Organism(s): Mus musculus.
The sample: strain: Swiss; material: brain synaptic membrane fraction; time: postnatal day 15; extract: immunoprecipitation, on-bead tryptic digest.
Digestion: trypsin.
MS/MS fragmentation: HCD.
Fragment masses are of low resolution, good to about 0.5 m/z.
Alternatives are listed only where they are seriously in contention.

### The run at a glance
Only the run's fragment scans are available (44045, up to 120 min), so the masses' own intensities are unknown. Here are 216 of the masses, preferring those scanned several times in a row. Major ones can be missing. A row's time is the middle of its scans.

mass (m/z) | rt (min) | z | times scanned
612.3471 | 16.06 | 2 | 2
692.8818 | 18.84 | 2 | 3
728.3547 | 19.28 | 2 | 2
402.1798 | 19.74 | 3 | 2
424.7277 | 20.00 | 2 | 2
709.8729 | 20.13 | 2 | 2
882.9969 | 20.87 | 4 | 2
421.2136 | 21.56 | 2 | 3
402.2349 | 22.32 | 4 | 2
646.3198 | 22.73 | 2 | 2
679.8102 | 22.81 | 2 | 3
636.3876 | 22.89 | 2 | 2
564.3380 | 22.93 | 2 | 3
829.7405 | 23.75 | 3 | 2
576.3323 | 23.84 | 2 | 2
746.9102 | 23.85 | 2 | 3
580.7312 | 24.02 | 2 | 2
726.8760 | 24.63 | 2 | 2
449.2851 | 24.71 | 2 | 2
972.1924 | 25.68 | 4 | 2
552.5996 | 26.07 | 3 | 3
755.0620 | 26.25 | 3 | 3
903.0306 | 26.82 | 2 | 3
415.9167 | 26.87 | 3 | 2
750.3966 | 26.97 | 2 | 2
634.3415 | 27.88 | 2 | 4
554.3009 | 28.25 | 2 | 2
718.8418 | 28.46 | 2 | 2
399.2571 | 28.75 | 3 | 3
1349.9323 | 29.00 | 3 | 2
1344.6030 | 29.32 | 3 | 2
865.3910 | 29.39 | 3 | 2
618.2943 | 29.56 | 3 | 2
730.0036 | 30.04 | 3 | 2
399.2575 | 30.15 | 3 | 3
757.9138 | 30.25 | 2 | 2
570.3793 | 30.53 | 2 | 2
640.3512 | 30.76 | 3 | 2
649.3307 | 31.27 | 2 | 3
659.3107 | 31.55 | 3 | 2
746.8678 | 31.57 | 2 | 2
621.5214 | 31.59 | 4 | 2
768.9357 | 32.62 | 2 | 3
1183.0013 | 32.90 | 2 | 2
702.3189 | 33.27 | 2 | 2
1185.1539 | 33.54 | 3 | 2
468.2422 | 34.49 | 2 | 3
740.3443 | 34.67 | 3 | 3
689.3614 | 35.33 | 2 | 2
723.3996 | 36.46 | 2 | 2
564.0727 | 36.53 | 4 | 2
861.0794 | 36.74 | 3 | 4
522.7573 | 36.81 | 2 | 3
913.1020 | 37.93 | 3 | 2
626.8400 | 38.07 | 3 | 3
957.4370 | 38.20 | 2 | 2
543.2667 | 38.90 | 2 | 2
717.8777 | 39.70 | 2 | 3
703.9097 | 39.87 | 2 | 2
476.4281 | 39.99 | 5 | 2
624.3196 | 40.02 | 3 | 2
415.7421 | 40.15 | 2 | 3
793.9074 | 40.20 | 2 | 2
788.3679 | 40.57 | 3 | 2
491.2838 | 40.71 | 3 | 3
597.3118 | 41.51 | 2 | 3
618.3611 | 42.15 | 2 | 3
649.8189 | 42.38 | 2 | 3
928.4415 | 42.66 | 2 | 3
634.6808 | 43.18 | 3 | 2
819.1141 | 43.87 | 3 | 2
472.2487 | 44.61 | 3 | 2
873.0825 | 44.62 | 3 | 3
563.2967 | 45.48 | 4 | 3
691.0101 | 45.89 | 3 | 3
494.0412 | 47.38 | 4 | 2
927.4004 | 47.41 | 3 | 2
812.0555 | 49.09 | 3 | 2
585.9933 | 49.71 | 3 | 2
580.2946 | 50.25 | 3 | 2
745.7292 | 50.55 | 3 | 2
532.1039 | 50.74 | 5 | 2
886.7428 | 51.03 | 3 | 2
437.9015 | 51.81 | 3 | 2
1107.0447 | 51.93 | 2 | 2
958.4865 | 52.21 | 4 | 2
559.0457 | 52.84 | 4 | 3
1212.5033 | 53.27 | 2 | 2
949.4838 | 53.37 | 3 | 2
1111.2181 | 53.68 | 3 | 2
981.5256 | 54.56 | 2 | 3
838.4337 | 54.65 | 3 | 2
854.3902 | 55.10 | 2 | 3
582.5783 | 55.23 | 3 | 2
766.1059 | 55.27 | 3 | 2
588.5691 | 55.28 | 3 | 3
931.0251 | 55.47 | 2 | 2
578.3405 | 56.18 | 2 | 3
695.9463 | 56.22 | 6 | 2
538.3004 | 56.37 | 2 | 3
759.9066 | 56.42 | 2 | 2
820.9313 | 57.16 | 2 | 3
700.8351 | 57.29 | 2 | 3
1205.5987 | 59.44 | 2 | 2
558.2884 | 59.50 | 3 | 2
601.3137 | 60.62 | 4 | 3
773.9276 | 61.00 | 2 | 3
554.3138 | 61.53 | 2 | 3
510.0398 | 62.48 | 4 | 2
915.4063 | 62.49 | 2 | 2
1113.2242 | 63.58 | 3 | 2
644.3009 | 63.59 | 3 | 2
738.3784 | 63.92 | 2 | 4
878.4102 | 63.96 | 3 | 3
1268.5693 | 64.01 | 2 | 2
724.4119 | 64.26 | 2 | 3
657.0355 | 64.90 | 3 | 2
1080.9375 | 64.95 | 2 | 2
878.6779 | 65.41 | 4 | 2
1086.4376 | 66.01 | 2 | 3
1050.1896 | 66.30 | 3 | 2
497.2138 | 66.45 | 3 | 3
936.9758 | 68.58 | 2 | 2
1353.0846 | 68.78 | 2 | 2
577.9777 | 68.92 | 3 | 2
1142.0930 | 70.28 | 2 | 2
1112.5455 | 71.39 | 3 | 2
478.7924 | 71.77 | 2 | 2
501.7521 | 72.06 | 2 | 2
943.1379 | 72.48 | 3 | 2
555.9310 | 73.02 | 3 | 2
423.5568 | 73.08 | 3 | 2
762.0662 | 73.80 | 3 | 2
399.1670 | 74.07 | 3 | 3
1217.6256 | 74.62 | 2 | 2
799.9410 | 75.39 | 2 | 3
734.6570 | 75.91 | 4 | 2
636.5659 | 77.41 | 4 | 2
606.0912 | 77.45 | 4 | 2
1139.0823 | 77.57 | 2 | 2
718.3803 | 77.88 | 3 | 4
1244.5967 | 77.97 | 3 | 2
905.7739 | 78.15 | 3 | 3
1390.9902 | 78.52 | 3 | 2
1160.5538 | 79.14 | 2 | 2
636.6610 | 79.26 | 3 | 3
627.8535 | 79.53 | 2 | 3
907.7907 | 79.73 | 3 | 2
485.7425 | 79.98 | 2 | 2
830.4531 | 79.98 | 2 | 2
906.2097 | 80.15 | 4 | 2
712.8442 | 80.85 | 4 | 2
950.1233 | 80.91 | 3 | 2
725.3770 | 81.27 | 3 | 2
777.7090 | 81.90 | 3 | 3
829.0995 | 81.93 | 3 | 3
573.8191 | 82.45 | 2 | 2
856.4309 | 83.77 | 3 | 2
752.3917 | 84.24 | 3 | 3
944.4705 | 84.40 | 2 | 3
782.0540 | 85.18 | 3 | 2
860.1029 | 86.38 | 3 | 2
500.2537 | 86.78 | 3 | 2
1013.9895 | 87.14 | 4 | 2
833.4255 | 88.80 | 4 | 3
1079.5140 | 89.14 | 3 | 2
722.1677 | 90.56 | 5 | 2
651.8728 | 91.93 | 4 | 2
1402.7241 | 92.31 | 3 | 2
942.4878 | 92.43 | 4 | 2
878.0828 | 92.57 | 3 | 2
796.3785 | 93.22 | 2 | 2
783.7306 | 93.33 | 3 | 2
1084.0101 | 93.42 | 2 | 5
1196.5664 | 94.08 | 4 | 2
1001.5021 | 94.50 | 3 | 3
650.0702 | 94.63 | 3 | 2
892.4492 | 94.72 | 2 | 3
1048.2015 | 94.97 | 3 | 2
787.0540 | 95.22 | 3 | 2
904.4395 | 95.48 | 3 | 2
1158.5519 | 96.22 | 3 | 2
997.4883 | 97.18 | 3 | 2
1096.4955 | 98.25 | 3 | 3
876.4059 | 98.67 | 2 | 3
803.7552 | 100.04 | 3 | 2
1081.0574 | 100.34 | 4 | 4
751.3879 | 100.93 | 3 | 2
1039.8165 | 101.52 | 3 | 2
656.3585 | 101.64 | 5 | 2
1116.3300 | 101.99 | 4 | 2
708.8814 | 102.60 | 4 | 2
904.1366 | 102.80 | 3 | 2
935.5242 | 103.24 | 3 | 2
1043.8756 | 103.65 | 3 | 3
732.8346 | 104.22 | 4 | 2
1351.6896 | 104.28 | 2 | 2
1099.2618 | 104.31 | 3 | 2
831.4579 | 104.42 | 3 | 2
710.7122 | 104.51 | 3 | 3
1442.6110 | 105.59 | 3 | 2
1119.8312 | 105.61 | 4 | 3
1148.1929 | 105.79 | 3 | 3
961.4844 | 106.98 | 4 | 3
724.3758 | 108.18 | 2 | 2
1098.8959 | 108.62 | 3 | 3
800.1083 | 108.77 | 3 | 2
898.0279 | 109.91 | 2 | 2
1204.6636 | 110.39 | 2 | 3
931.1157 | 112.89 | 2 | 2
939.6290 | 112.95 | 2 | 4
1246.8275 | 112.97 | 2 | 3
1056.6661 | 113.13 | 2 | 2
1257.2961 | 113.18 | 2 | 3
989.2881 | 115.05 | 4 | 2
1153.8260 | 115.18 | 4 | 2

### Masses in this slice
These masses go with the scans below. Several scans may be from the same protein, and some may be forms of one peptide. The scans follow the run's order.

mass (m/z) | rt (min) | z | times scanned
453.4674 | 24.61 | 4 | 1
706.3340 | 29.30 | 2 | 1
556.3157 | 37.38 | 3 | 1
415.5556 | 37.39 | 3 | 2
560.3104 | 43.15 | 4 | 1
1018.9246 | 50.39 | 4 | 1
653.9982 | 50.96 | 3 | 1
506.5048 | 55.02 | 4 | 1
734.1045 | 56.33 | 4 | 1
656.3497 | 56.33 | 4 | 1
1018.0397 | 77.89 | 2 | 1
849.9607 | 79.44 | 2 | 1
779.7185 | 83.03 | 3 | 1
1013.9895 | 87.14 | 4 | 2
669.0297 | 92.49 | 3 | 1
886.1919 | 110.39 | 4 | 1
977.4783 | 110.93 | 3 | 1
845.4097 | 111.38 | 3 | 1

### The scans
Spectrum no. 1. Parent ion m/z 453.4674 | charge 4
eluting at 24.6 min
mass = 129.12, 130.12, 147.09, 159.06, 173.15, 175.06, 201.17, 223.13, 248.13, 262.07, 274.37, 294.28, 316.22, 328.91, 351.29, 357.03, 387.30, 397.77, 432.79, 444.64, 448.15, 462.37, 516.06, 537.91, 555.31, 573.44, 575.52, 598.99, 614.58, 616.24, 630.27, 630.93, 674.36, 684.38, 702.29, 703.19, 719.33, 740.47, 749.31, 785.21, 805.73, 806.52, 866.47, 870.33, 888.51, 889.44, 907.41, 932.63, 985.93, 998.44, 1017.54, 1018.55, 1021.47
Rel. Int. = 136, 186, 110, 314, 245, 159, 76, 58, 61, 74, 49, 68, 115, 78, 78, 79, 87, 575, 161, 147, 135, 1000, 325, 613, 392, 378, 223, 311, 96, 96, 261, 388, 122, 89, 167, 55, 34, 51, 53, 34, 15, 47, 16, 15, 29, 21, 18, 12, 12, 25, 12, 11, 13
Interpretation: SLREESWEYGRNER 0.99
Source protein: Putative RNA-binding protein Luc7-like 1 (Luc7l, Q9CYI4)
Peak labels:
ion	m/z
y_7++	462.37
y_12+++	537.91
y_6++	397.77
y_8++	555.31
imm(W)	159.06
y_9++	598.99
a_2	173.15
y_13+++	575.52
b_6	702.29
y_1	175.06
b_7++	444.64
a_6	674.36
y_5++	316.22
b_6-H2O	684.38
b_3	357.03
b_2	201.17
b_6 M+1	703.19
b_7	888.51
b_7 M+1	889.44
b_8	1017.54

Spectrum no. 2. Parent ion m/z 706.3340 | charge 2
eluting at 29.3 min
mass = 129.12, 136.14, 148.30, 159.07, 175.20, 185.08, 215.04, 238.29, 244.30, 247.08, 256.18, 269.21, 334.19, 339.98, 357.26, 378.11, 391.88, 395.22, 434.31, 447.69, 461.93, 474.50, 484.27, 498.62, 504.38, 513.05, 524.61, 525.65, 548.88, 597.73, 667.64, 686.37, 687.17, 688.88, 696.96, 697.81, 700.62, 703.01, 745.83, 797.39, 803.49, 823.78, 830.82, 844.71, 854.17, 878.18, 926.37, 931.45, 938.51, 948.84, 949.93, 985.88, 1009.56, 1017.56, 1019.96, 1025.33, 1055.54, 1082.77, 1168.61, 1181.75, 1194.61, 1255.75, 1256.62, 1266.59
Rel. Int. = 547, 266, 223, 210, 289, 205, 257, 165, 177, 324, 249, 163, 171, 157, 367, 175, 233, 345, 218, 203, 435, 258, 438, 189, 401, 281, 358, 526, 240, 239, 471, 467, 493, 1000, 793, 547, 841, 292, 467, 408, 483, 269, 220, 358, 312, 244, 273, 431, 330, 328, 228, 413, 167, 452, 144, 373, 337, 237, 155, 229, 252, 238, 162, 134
Against scan 1, the neutral mass is about 399.19 Da lighter. Recurring here: scan 1's b_3, b_8 and y_1.
Interpretation: SLREESWEYGR 0.99
Source protein: Putative RNA-binding protein Luc7-like 1 (Luc7l, Q9CYI4)
Peak labels:
ion	m/z
b_8	1017.56
y_6	797.39
b_3	357.26
y_3	395.22
y_8	1055.54
y_1	175.20
y_7	926.37
imm(Y)	136.14
y_9-NH3	1194.61
imm(W)	159.07

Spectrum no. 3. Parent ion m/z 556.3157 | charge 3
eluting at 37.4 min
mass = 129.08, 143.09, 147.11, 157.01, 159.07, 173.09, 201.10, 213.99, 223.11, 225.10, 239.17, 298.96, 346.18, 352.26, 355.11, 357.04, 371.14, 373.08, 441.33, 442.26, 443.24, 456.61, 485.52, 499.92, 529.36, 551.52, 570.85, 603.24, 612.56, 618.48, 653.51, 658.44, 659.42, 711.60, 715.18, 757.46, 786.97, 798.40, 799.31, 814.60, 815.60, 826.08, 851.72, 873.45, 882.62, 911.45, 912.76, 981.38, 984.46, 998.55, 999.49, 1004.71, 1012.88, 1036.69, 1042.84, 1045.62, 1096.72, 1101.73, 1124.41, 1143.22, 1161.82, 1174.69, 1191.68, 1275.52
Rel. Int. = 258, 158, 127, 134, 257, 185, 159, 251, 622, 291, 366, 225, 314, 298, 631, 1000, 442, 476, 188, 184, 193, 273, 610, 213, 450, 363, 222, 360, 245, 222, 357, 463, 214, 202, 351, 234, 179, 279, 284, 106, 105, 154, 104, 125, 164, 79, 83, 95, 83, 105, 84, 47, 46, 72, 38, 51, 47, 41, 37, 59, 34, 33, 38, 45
Interpretation: THLPGFVEQAGALKAK 0.70
Source protein: Peroxiredoxin-5, mitochondrial (Prdx5, P99029), if the peptide is right
Peak labels:
ion	m/z
y_7	658.44
b_2	239.17
b_6	653.51
y_14++	715.18
y_3	346.18
b_3	352.26
b_4++	225.10
y_1-H2O	129.08
y_7 M+1	659.42
b_8++ or y_4-H2O	441.33
y_2-NH3	201.10
y_1	147.11
b_12-NH3	1191.68
y_11	1161.82

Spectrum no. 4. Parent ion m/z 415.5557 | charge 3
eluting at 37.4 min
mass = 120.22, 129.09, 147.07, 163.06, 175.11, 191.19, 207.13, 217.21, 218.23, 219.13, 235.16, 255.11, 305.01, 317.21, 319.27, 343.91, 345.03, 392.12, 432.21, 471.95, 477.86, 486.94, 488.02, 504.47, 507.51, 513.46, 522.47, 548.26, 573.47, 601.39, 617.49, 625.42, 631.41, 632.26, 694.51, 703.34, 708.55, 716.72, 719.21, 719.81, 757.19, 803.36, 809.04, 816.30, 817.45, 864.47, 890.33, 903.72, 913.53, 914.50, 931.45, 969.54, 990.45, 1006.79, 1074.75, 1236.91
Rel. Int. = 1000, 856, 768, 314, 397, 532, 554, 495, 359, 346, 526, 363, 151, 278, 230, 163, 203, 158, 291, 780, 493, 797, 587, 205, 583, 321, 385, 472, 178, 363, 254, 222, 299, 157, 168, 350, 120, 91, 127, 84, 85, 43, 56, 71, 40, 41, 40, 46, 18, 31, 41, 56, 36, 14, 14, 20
Interpretation: unidentified

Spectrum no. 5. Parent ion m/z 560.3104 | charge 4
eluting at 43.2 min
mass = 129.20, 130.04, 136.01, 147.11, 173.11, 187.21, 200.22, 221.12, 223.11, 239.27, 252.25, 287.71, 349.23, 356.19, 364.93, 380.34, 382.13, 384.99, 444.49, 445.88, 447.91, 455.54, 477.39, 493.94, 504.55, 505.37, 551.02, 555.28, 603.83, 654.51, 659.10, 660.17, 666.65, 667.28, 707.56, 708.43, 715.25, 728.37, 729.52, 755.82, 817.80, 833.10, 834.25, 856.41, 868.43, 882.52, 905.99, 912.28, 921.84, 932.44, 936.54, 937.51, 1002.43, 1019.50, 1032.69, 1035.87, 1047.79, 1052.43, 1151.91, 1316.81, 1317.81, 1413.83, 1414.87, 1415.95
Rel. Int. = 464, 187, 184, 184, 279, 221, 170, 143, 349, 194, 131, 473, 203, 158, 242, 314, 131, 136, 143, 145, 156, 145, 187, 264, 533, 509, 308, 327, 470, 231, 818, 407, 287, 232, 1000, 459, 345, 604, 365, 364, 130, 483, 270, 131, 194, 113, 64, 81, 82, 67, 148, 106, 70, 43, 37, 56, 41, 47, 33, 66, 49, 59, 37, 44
Interpretation: KPPGPPPGPPPPQVLQMYGRK 0.99
Source protein: WW domain-binding protein 11 (Wbp11, Q923D5)
Peak labels:
ion	m/z
y_12++	707.56
y_11++	659.10
b_8	728.37
y_13+++	504.55
y_15++	833.10
b_6++	287.71
y_1-H2O	129.20
b_8 M+1	729.52
y_13++	755.82
b_4	380.34
b_8++	364.93
y_5	654.51
b_5++	239.27
b_5	477.39
y_1	147.11
imm(Y)	136.01
y_11	1316.81
y_12	1413.83
y_11 M+1	1317.81
b_11	1019.50
y_12 M+1	1414.87

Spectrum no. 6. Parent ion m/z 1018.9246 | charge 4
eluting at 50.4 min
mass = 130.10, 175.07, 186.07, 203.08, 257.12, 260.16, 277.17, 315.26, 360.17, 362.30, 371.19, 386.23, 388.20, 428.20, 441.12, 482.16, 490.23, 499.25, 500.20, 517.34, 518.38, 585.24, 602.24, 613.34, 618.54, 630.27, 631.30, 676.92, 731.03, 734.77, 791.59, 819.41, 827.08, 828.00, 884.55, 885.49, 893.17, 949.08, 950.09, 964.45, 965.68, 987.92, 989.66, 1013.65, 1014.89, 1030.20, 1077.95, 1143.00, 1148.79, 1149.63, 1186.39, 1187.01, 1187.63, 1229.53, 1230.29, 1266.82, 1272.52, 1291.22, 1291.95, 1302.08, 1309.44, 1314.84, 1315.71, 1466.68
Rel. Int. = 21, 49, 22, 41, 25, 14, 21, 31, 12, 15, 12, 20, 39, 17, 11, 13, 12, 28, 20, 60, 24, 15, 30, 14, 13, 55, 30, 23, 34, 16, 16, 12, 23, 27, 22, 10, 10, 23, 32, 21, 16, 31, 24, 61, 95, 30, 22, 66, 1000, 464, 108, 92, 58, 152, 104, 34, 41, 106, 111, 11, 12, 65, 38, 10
Interpretation: MAGQEIPEEGREVEEFSEEEDADDSDDSEAEKQSQK 0.99
Source protein: WW domain-binding protein 11 (Wbp11, Q923D5)
Peak labels:
ion	m/z
y_30+++	1148.79
y_32+++	1229.53
y_34+++	1291.22
precursor-H2O++++	1014.89
y_18++	1013.65
b_5	517.34
b_6	630.27
a_2	175.07
b_2	203.08
b_4	388.20
b_6 M+1	631.30
b_5-H2O	499.25
y_2-H2O	257.12
b_5 M+1	518.38
y_17++	949.08
y_15++	827.08
y_19++	1077.95
y_16++	884.55
y_1-NH3	130.10
b_3	260.16
y_13	1466.68

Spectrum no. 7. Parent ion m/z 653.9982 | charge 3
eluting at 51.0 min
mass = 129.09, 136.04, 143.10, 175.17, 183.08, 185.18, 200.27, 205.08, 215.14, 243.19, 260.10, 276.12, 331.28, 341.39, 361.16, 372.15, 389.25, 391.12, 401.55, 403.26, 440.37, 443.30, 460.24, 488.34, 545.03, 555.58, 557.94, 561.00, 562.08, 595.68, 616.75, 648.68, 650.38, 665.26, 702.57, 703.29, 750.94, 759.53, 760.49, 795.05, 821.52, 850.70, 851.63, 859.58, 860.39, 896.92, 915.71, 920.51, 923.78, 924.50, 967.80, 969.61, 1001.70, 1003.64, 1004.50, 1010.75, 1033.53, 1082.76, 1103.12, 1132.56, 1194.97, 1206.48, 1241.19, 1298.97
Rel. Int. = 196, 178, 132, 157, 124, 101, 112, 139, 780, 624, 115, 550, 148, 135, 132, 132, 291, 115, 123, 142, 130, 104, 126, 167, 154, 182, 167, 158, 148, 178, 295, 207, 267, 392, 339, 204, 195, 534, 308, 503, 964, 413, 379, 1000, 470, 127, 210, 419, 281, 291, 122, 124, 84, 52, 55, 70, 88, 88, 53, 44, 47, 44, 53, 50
Interpretation: LEEANGNTQMVEKIIDR 0.95
Source protein: Pre-mRNA-processing factor 6 (Prpf6, Q91YR7)
Peak labels:
ion	m/z
y_15++	859.58
a_2	215.14
b_2	243.19
y_13++	759.53
y_14++	795.05
y_12++	702.57
y_10++ or y_16+++	616.75
y_16++	923.78
y_1	175.17
b_10++	545.03
y_3	403.26
b_3	372.15
b_4	443.30
y_8	1003.64

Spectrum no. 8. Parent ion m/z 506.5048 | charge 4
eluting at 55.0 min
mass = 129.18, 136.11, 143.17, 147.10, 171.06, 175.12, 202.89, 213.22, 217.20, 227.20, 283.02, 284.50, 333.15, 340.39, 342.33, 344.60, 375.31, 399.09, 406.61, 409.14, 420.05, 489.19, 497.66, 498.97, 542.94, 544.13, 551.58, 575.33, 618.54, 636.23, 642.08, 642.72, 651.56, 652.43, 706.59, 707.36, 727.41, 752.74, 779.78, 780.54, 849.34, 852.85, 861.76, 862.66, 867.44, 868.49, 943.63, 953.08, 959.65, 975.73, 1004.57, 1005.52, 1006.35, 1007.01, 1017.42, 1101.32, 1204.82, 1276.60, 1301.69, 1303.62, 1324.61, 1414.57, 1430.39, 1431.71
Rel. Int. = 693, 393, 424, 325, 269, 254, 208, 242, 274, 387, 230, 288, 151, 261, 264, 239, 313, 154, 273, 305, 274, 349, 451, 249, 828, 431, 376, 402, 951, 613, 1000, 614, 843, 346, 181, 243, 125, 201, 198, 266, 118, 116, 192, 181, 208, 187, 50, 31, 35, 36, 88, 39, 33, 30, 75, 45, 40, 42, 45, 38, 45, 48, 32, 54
Interpretation: VAMYKEPSLHDLTEFSR 0.99
Source protein: Fibroblast growth factor 13 (Fgf13, P70377)
Peak labels:
ion	m/z
y_16+++	642.08
y_15+++	618.54
y_11++	651.56
b_11++	636.23
a_2	143.17
b_5-H2O	575.33
imm(Y)	136.11
y_3	409.14
b_2	171.06
y_1	175.12
y_7	867.44
y_13++	779.78
y_14++	861.76
y_7-H2O	849.34
y_8	1004.57
y_11	1301.69
y_10	1204.82
y_8 M+1	1005.52

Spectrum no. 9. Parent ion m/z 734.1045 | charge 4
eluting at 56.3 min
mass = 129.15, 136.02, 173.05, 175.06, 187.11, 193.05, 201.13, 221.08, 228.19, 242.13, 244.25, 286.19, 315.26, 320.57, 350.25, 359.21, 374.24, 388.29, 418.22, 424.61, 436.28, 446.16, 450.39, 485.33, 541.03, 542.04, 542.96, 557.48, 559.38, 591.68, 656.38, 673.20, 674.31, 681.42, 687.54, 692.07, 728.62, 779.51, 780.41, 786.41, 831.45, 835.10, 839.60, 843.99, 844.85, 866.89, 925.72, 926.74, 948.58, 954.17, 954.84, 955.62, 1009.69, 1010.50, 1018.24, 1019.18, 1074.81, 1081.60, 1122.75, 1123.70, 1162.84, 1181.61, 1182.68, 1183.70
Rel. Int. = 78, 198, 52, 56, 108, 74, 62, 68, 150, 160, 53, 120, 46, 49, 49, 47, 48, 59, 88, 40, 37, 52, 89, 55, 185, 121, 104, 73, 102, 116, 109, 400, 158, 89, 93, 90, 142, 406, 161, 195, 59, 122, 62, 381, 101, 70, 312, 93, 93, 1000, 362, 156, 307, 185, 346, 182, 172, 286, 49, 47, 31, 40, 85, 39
Interpretation: VQSGMGLILQGYESGSEEEGEIHEKAR 0.90
Source protein: Serine/threonine-protein kinase PRP4 homolog (Prp4k, Q61136)
Peak labels:
ion	m/z
y_17++	954.17
y_14++	779.51
b_7	673.20
y_15++	843.99
y_18++	1018.24
y_16++	925.72
imm(Y)	136.02
b_8	786.41
y_19++	1074.81
b_7 M+1	674.31
b_2 or y_2-H2O	228.19
y_15-H2O++	835.10
b_7-NH3	656.38
b_9++	450.39
y_1	175.06
y_3	374.24
b_3	315.26

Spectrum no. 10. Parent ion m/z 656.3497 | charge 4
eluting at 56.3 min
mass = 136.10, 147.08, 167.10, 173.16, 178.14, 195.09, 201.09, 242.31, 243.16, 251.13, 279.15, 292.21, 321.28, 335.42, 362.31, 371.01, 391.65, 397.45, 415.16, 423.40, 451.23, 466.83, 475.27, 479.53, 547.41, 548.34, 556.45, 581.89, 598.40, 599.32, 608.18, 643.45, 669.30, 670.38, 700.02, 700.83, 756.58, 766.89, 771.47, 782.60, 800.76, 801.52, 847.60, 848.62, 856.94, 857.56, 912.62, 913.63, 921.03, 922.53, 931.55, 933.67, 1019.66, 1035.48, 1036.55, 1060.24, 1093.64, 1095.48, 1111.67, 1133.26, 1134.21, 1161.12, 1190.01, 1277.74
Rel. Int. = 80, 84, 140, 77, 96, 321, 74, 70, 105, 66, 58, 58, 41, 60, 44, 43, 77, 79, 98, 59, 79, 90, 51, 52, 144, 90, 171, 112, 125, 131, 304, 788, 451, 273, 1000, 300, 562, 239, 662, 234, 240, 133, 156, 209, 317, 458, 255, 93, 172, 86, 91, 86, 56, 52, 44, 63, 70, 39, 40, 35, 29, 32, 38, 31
Interpretation: IHAEFALQNSLLAQEEQRQLQR 0.99
Source protein: E3 ubiquitin-protein ligase TRIM21 (Trim21, Q62191)
Peak labels:
ion	m/z
y_11++	700.02
y_10++	643.45
y_12++	756.58
b_6 or b_12++	669.30
y_14++	856.94
y_9++	608.18
b_7	782.60
y_15++	921.03
b_10++	556.45
b_5	598.40
y_6++	415.16
b_4	451.23
b_10-H2O	1093.64
b_2	251.13
b_6++	335.42
a_4	423.40
y_7++	479.53
b_10	1111.67

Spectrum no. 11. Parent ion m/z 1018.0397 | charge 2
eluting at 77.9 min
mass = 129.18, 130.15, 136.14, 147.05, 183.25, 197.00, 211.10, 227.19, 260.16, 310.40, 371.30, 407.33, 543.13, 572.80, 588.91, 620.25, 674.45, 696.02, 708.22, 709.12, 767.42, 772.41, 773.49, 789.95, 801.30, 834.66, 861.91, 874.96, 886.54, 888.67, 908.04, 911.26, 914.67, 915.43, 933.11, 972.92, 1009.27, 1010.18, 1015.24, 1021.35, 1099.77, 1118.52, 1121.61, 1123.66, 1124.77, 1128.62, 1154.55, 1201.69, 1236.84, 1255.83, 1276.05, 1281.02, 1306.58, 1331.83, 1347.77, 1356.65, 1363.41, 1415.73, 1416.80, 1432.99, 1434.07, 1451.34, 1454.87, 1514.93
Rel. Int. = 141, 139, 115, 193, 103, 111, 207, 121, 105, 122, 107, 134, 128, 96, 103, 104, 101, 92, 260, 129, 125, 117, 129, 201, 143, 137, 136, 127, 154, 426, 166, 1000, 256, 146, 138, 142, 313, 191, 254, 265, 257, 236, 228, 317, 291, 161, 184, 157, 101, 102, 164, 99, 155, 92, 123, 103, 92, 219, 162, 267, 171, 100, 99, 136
Interpretation: VDLESRVDTLTGEVNFLK 0.99
Peak labels:
ion	m/z
y_16++	911.26
b_16++	888.67
precursor-H2O++	1009.27
y_10	1121.61
b_13	1415.73
y_14++	789.95
y_1	147.05
b_13 M+1	1416.80
b_10	1128.62
a_11	1201.69
a_8	886.54
y_1-H2O	129.18
y_3	407.33
b_2-H2O	197.00
y_2	260.16
y_5	620.25

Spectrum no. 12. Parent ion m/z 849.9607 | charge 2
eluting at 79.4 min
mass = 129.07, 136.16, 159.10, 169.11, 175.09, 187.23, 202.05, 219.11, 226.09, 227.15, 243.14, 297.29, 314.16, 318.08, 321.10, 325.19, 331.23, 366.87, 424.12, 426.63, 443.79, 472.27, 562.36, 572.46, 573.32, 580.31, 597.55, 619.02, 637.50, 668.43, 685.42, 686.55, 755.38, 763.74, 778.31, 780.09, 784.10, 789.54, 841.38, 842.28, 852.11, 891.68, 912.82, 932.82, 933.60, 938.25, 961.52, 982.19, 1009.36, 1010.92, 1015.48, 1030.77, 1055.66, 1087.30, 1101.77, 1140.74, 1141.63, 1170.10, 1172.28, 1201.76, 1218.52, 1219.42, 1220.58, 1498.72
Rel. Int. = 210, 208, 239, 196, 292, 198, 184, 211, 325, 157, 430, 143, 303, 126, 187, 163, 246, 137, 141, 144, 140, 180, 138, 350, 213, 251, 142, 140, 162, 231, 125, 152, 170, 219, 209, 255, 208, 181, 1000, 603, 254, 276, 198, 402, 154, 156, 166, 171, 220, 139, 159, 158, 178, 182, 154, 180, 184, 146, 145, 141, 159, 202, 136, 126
Interpretation: NQALQELISELERR 0.99
Source protein: E3 ubiquitin-protein ligase TRIM21 (Trim21, Q62191)
Peak labels:
ion	m/z
precursor-H2O++	841.38
b_2	243.14
b_2-NH3	226.09
b_3	314.16
y_1	175.09
y_2	331.23
y_4	573.32
y_6	789.54
y_8	1015.48
y_5-NH3	685.42

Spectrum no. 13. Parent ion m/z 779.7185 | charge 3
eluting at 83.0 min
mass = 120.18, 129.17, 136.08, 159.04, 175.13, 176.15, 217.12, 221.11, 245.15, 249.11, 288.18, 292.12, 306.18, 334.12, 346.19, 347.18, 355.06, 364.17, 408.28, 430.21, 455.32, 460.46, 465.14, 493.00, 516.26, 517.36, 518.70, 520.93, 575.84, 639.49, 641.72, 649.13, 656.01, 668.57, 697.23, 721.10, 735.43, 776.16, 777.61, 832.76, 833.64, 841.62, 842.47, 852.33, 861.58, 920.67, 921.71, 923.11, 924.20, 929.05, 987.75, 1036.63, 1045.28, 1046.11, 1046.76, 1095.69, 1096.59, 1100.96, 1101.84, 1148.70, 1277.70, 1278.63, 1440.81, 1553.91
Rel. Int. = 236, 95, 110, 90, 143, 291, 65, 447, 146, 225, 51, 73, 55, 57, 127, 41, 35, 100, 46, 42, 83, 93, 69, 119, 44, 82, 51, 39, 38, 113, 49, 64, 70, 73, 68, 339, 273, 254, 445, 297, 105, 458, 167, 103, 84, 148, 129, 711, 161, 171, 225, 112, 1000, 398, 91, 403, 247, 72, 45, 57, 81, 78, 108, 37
Interpretation: FTDEYQLYEDIGKGAFSVVR 0.99
Source protein: Calcium/calmodulin-dependent protein kinase type II subunit beta (Camk2b, P28652)
Peak labels:
ion	m/z
y_18++	1045.28
y_16++	923.11
y_15++	841.62
a_2	221.11
y_14++	777.61
y_19++	1095.69
y_13++	721.10
y_7	735.43
imm(F)	120.18
b_2	249.11
y_17++	987.75
y_9	920.67
y_1	175.13
b_3-H2O	346.19
y_12++	639.49
imm(Y)	136.08
y_13	1440.81
b_3	364.17
y_10++	517.36
y_12	1277.70
y_12 M+1	1278.63
a_4	465.14
y_18+++	697.23
y_11	1148.70
y_14+++	518.70
y_14	1553.91

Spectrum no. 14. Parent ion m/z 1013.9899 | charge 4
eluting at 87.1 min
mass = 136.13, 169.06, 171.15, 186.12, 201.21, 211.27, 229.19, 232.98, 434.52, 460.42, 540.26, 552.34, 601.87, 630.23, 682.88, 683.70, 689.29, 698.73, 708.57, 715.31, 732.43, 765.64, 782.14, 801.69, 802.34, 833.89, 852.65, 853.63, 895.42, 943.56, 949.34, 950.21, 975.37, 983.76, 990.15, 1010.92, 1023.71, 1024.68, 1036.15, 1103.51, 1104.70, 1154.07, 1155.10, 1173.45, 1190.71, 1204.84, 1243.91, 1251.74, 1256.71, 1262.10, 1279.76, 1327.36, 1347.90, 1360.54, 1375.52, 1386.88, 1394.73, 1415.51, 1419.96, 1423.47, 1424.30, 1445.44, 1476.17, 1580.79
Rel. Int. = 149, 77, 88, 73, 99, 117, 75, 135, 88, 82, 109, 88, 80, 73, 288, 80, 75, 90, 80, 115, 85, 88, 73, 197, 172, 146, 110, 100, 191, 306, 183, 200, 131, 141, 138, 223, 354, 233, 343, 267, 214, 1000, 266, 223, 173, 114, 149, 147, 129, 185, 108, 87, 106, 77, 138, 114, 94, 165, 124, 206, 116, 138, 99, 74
Interpretation: QTQFGGLNTPYPGGLNTPYPGGMTPGLMTPGTGELDMRK picked at isotope +1 0.65
Source protein: Pre-mRNA-processing factor 6 (Prpf6, Q91YR7), if the peptide is right
Peak labels:
ion	m/z
y_20++	1023.71
y_30+++	1036.15
y_28-H2O+++ or y_28-NH3+++	943.56
y_20+++	682.88
y_10	1103.51
y_10 M+1	1104.70
y_28++	1423.47
y_8 or y_28+++	949.34
imm(Y)	136.13
y_19++	975.37
b_7-NH3	715.31
y_16++	852.65
y_10++	552.34
b_7	732.43

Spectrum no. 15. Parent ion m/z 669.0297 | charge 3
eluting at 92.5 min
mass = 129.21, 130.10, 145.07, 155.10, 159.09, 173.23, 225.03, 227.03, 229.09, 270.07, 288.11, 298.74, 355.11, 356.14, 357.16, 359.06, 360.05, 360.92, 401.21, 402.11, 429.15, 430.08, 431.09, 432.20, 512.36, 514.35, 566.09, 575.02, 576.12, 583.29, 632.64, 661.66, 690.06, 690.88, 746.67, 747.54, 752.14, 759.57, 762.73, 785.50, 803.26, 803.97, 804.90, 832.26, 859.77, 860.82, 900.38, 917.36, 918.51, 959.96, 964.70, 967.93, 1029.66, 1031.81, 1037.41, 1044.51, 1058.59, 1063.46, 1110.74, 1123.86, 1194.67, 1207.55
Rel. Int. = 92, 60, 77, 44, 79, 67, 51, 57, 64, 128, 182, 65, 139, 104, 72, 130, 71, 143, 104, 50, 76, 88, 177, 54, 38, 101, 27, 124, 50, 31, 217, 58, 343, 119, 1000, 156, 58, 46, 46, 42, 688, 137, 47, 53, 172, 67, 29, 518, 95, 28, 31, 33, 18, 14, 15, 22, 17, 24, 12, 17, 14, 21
Interpretation: ATDLLLDDSLVSLFGNRR 0.99
Source protein: Peroxiredoxin-5, mitochondrial (Prdx5, P99029)
Peak labels:
ion	m/z
y_13++	746.67
y_14++	803.26
y_16++	917.36
y_12++	690.06
y_11++	632.64
b_3	288.11
y_15++	859.77
b_3-H2O	270.07
y_10++	575.02
b_4	401.21
b_5	514.35
a_2	145.07
b_2	173.23
b_2-H2O	155.10

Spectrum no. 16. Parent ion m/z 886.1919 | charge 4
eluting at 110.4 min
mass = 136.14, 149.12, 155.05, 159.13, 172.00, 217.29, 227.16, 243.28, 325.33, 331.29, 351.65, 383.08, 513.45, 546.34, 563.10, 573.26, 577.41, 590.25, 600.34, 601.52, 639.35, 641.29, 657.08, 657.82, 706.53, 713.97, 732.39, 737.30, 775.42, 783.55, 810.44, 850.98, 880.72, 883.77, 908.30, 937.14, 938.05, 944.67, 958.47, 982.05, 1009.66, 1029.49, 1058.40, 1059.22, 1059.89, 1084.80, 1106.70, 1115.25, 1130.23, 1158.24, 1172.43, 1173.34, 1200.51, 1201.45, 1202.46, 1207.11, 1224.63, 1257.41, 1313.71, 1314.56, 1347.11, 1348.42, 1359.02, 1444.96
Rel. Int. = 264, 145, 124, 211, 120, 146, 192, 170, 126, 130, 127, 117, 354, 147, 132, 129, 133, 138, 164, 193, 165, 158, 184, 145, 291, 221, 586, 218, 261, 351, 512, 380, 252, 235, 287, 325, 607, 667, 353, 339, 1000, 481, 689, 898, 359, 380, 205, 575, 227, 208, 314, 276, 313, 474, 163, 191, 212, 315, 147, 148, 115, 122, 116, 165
Interpretation: PGLTSFEPEALGNLVEGMDFHRFYFENLLAK 0.90
Source protein: Calcium/calmodulin-dependent protein kinase type II subunit beta (Camk2b, P28652)
Peak labels:
ion	m/z
y_17++	1058.40
y_15++	944.67
b_7	732.39
y_18++	1115.25
b_10	1029.49
b_9	958.47
y_21++	1257.41
y_19++	1172.43
y_20++	1200.51
imm(Y)	136.14
y_29+++	1130.23
b_13 M+1	1314.56
b_13	1313.71
y_3	331.29
b_2	155.05
y_23-H2O++	1348.42

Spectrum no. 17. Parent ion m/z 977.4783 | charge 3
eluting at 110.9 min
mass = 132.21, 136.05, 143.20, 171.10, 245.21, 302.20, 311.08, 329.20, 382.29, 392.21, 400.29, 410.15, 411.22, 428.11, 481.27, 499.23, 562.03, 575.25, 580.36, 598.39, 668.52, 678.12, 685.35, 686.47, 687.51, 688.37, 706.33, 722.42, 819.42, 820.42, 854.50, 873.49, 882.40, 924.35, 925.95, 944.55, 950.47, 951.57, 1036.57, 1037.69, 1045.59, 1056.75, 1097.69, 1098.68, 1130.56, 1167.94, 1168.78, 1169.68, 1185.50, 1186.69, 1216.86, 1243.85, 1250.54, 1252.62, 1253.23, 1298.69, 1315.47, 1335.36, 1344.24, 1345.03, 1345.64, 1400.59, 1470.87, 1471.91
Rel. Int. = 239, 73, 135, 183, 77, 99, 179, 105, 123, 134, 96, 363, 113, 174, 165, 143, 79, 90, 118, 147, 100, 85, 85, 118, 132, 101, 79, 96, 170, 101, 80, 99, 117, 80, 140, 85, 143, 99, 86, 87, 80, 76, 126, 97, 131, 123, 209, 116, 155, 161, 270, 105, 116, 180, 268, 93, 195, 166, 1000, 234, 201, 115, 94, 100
Interpretation: SGPSVAVSVQTKDDVYEAFMKEMEGLL 0.99
Source protein: WW domain-binding protein 11 (Wbp11, Q923D5)
Peak labels:
ion	m/z
b_5-H2O or y_7++	410.15
y_21++	1216.86
y_1	132.21
y_10	1168.78
y_24++	1345.64
b_24++	1315.47
b_4-H2O	311.08
b_5	428.11
y_7	819.42
b_6-H2O	481.27
b_22++	1185.50
b_7	598.39
b_6	499.23
y_8	950.47
y_9	1097.69
b_14++	686.47
b_7-H2O	580.36
b_17++	882.40
b_23++	1250.54
y_10 M+1	1169.68
b_26++	1400.59
b_4	329.20
y_7 M+1	820.42
b_15 M+1	1471.91
y_3	302.20
y_8 M+1	951.57
y_9 M+1	1098.68
b_15	1470.87
b_8	685.35
y_2	245.21
b_20++	1056.75
imm(Y)	136.05

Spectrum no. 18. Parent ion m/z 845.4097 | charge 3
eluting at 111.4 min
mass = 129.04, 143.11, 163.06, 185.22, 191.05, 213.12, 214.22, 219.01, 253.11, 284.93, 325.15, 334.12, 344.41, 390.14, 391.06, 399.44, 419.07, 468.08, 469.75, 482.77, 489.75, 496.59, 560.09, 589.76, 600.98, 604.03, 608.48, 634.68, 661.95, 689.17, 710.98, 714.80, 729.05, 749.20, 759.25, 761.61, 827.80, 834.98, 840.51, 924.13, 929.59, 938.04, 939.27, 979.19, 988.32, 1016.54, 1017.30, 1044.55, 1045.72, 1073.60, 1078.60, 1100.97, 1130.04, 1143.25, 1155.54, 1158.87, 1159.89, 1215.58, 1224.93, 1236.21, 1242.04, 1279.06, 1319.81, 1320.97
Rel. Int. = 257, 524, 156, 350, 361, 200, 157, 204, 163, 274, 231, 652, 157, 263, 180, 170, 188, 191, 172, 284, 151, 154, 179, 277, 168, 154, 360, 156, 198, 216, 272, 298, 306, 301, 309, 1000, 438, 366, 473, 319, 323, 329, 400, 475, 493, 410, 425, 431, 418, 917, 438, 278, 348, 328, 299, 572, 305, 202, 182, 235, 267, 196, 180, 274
Interpretation: SMDIDDFIRLLHGFNAEGIHFS 0.99
Source protein: Dimethyladenosine transferase (Dimt1, Q9D0D4)
Peak labels:
ion	m/z
b_20+++	761.61
b_3	334.12
y_20++	1158.87
b_17++	988.32
y_10	1078.60
y_18++	1044.55
b_18++	1016.54
a_2	191.05
y_11++	608.48
y_16++	929.59
b_12++	729.05
y_19++	1100.97
y_3	390.14
y_6	689.17
b_2	219.01
y_11	1215.58
b_11	1319.81
y_5	560.09
y_2	253.11
b_10++	604.03

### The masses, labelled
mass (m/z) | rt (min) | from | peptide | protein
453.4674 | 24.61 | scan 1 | SLREESWEYGRNER | Luc7l
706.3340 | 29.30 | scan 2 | SLREESWEYGR | Luc7l
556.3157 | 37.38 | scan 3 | THLPGFVEQAGALKAK (uncertain) | Prdx5, if the peptide is right
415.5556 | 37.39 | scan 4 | not assigned | -
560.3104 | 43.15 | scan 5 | KPPGPPPGPPPPQVLQMYGRK | Wbp11
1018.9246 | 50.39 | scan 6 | MAGQEIPEEGREVEEFSEEEDADDSDDSEAEKQSQK | Wbp11
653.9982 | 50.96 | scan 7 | LEEANGNTQMVEKIIDR | Prpf6
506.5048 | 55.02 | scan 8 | VAMYKEPSLHDLTEFSR | Fgf13
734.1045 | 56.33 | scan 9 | VQSGMGLILQGYESGSEEEGEIHEKAR | Prp4k
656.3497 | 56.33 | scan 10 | IHAEFALQNSLLAQEEQRQLQR | Trim21
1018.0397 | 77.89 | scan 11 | VDLESRVDTLTGEVNFLK | -
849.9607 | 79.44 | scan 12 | NQALQELISELERR | Trim21
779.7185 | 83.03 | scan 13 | FTDEYQLYEDIGKGAFSVVR | Camk2b
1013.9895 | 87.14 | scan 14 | QTQFGGLNTPYPGGLNTPYPGGMTPGLMTPGTGELDMRK picked at isotope +1 (uncertain) | Prpf6, if the peptide is right
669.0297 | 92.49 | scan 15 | ATDLLLDDSLVSLFGNRR | Prdx5
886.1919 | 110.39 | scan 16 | PGLTSFEPEALGNLVEGMDFHRFYFENLLAK | Camk2b
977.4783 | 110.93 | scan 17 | SGPSVAVSVQTKDDVYEAFMKEMEGLL | Wbp11
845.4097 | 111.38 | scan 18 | SMDIDDFIRLLHGFNAEGIHFS | Dimt1

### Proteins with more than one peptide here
- Scans 1 and 2: 2 peptides of Putative RNA-binding protein Luc7-like 1 (Luc7l, Q9CYI4). These scans cover residues 331-344 of its 371 residues.
- Scans 5, 6 and 17: 3 peptides of WW domain-binding protein 11 (Wbp11, Q923D5). These scans cover residues 198-218, 337-372 and 615-641 of its 641 residues.
- Scans 10 and 12: 2 peptides of E3 ubiquitin-protein ligase TRIM21 (Trim21, Q62191). These scans cover residues 182-203 and 226-239 of its 470 residues.
- Scans 13 and 16: 2 peptides of Calcium/calmodulin-dependent protein kinase type II subunit beta (Camk2b, P28652). These scans cover residues 10-29 and 439-469 of its 542 residues.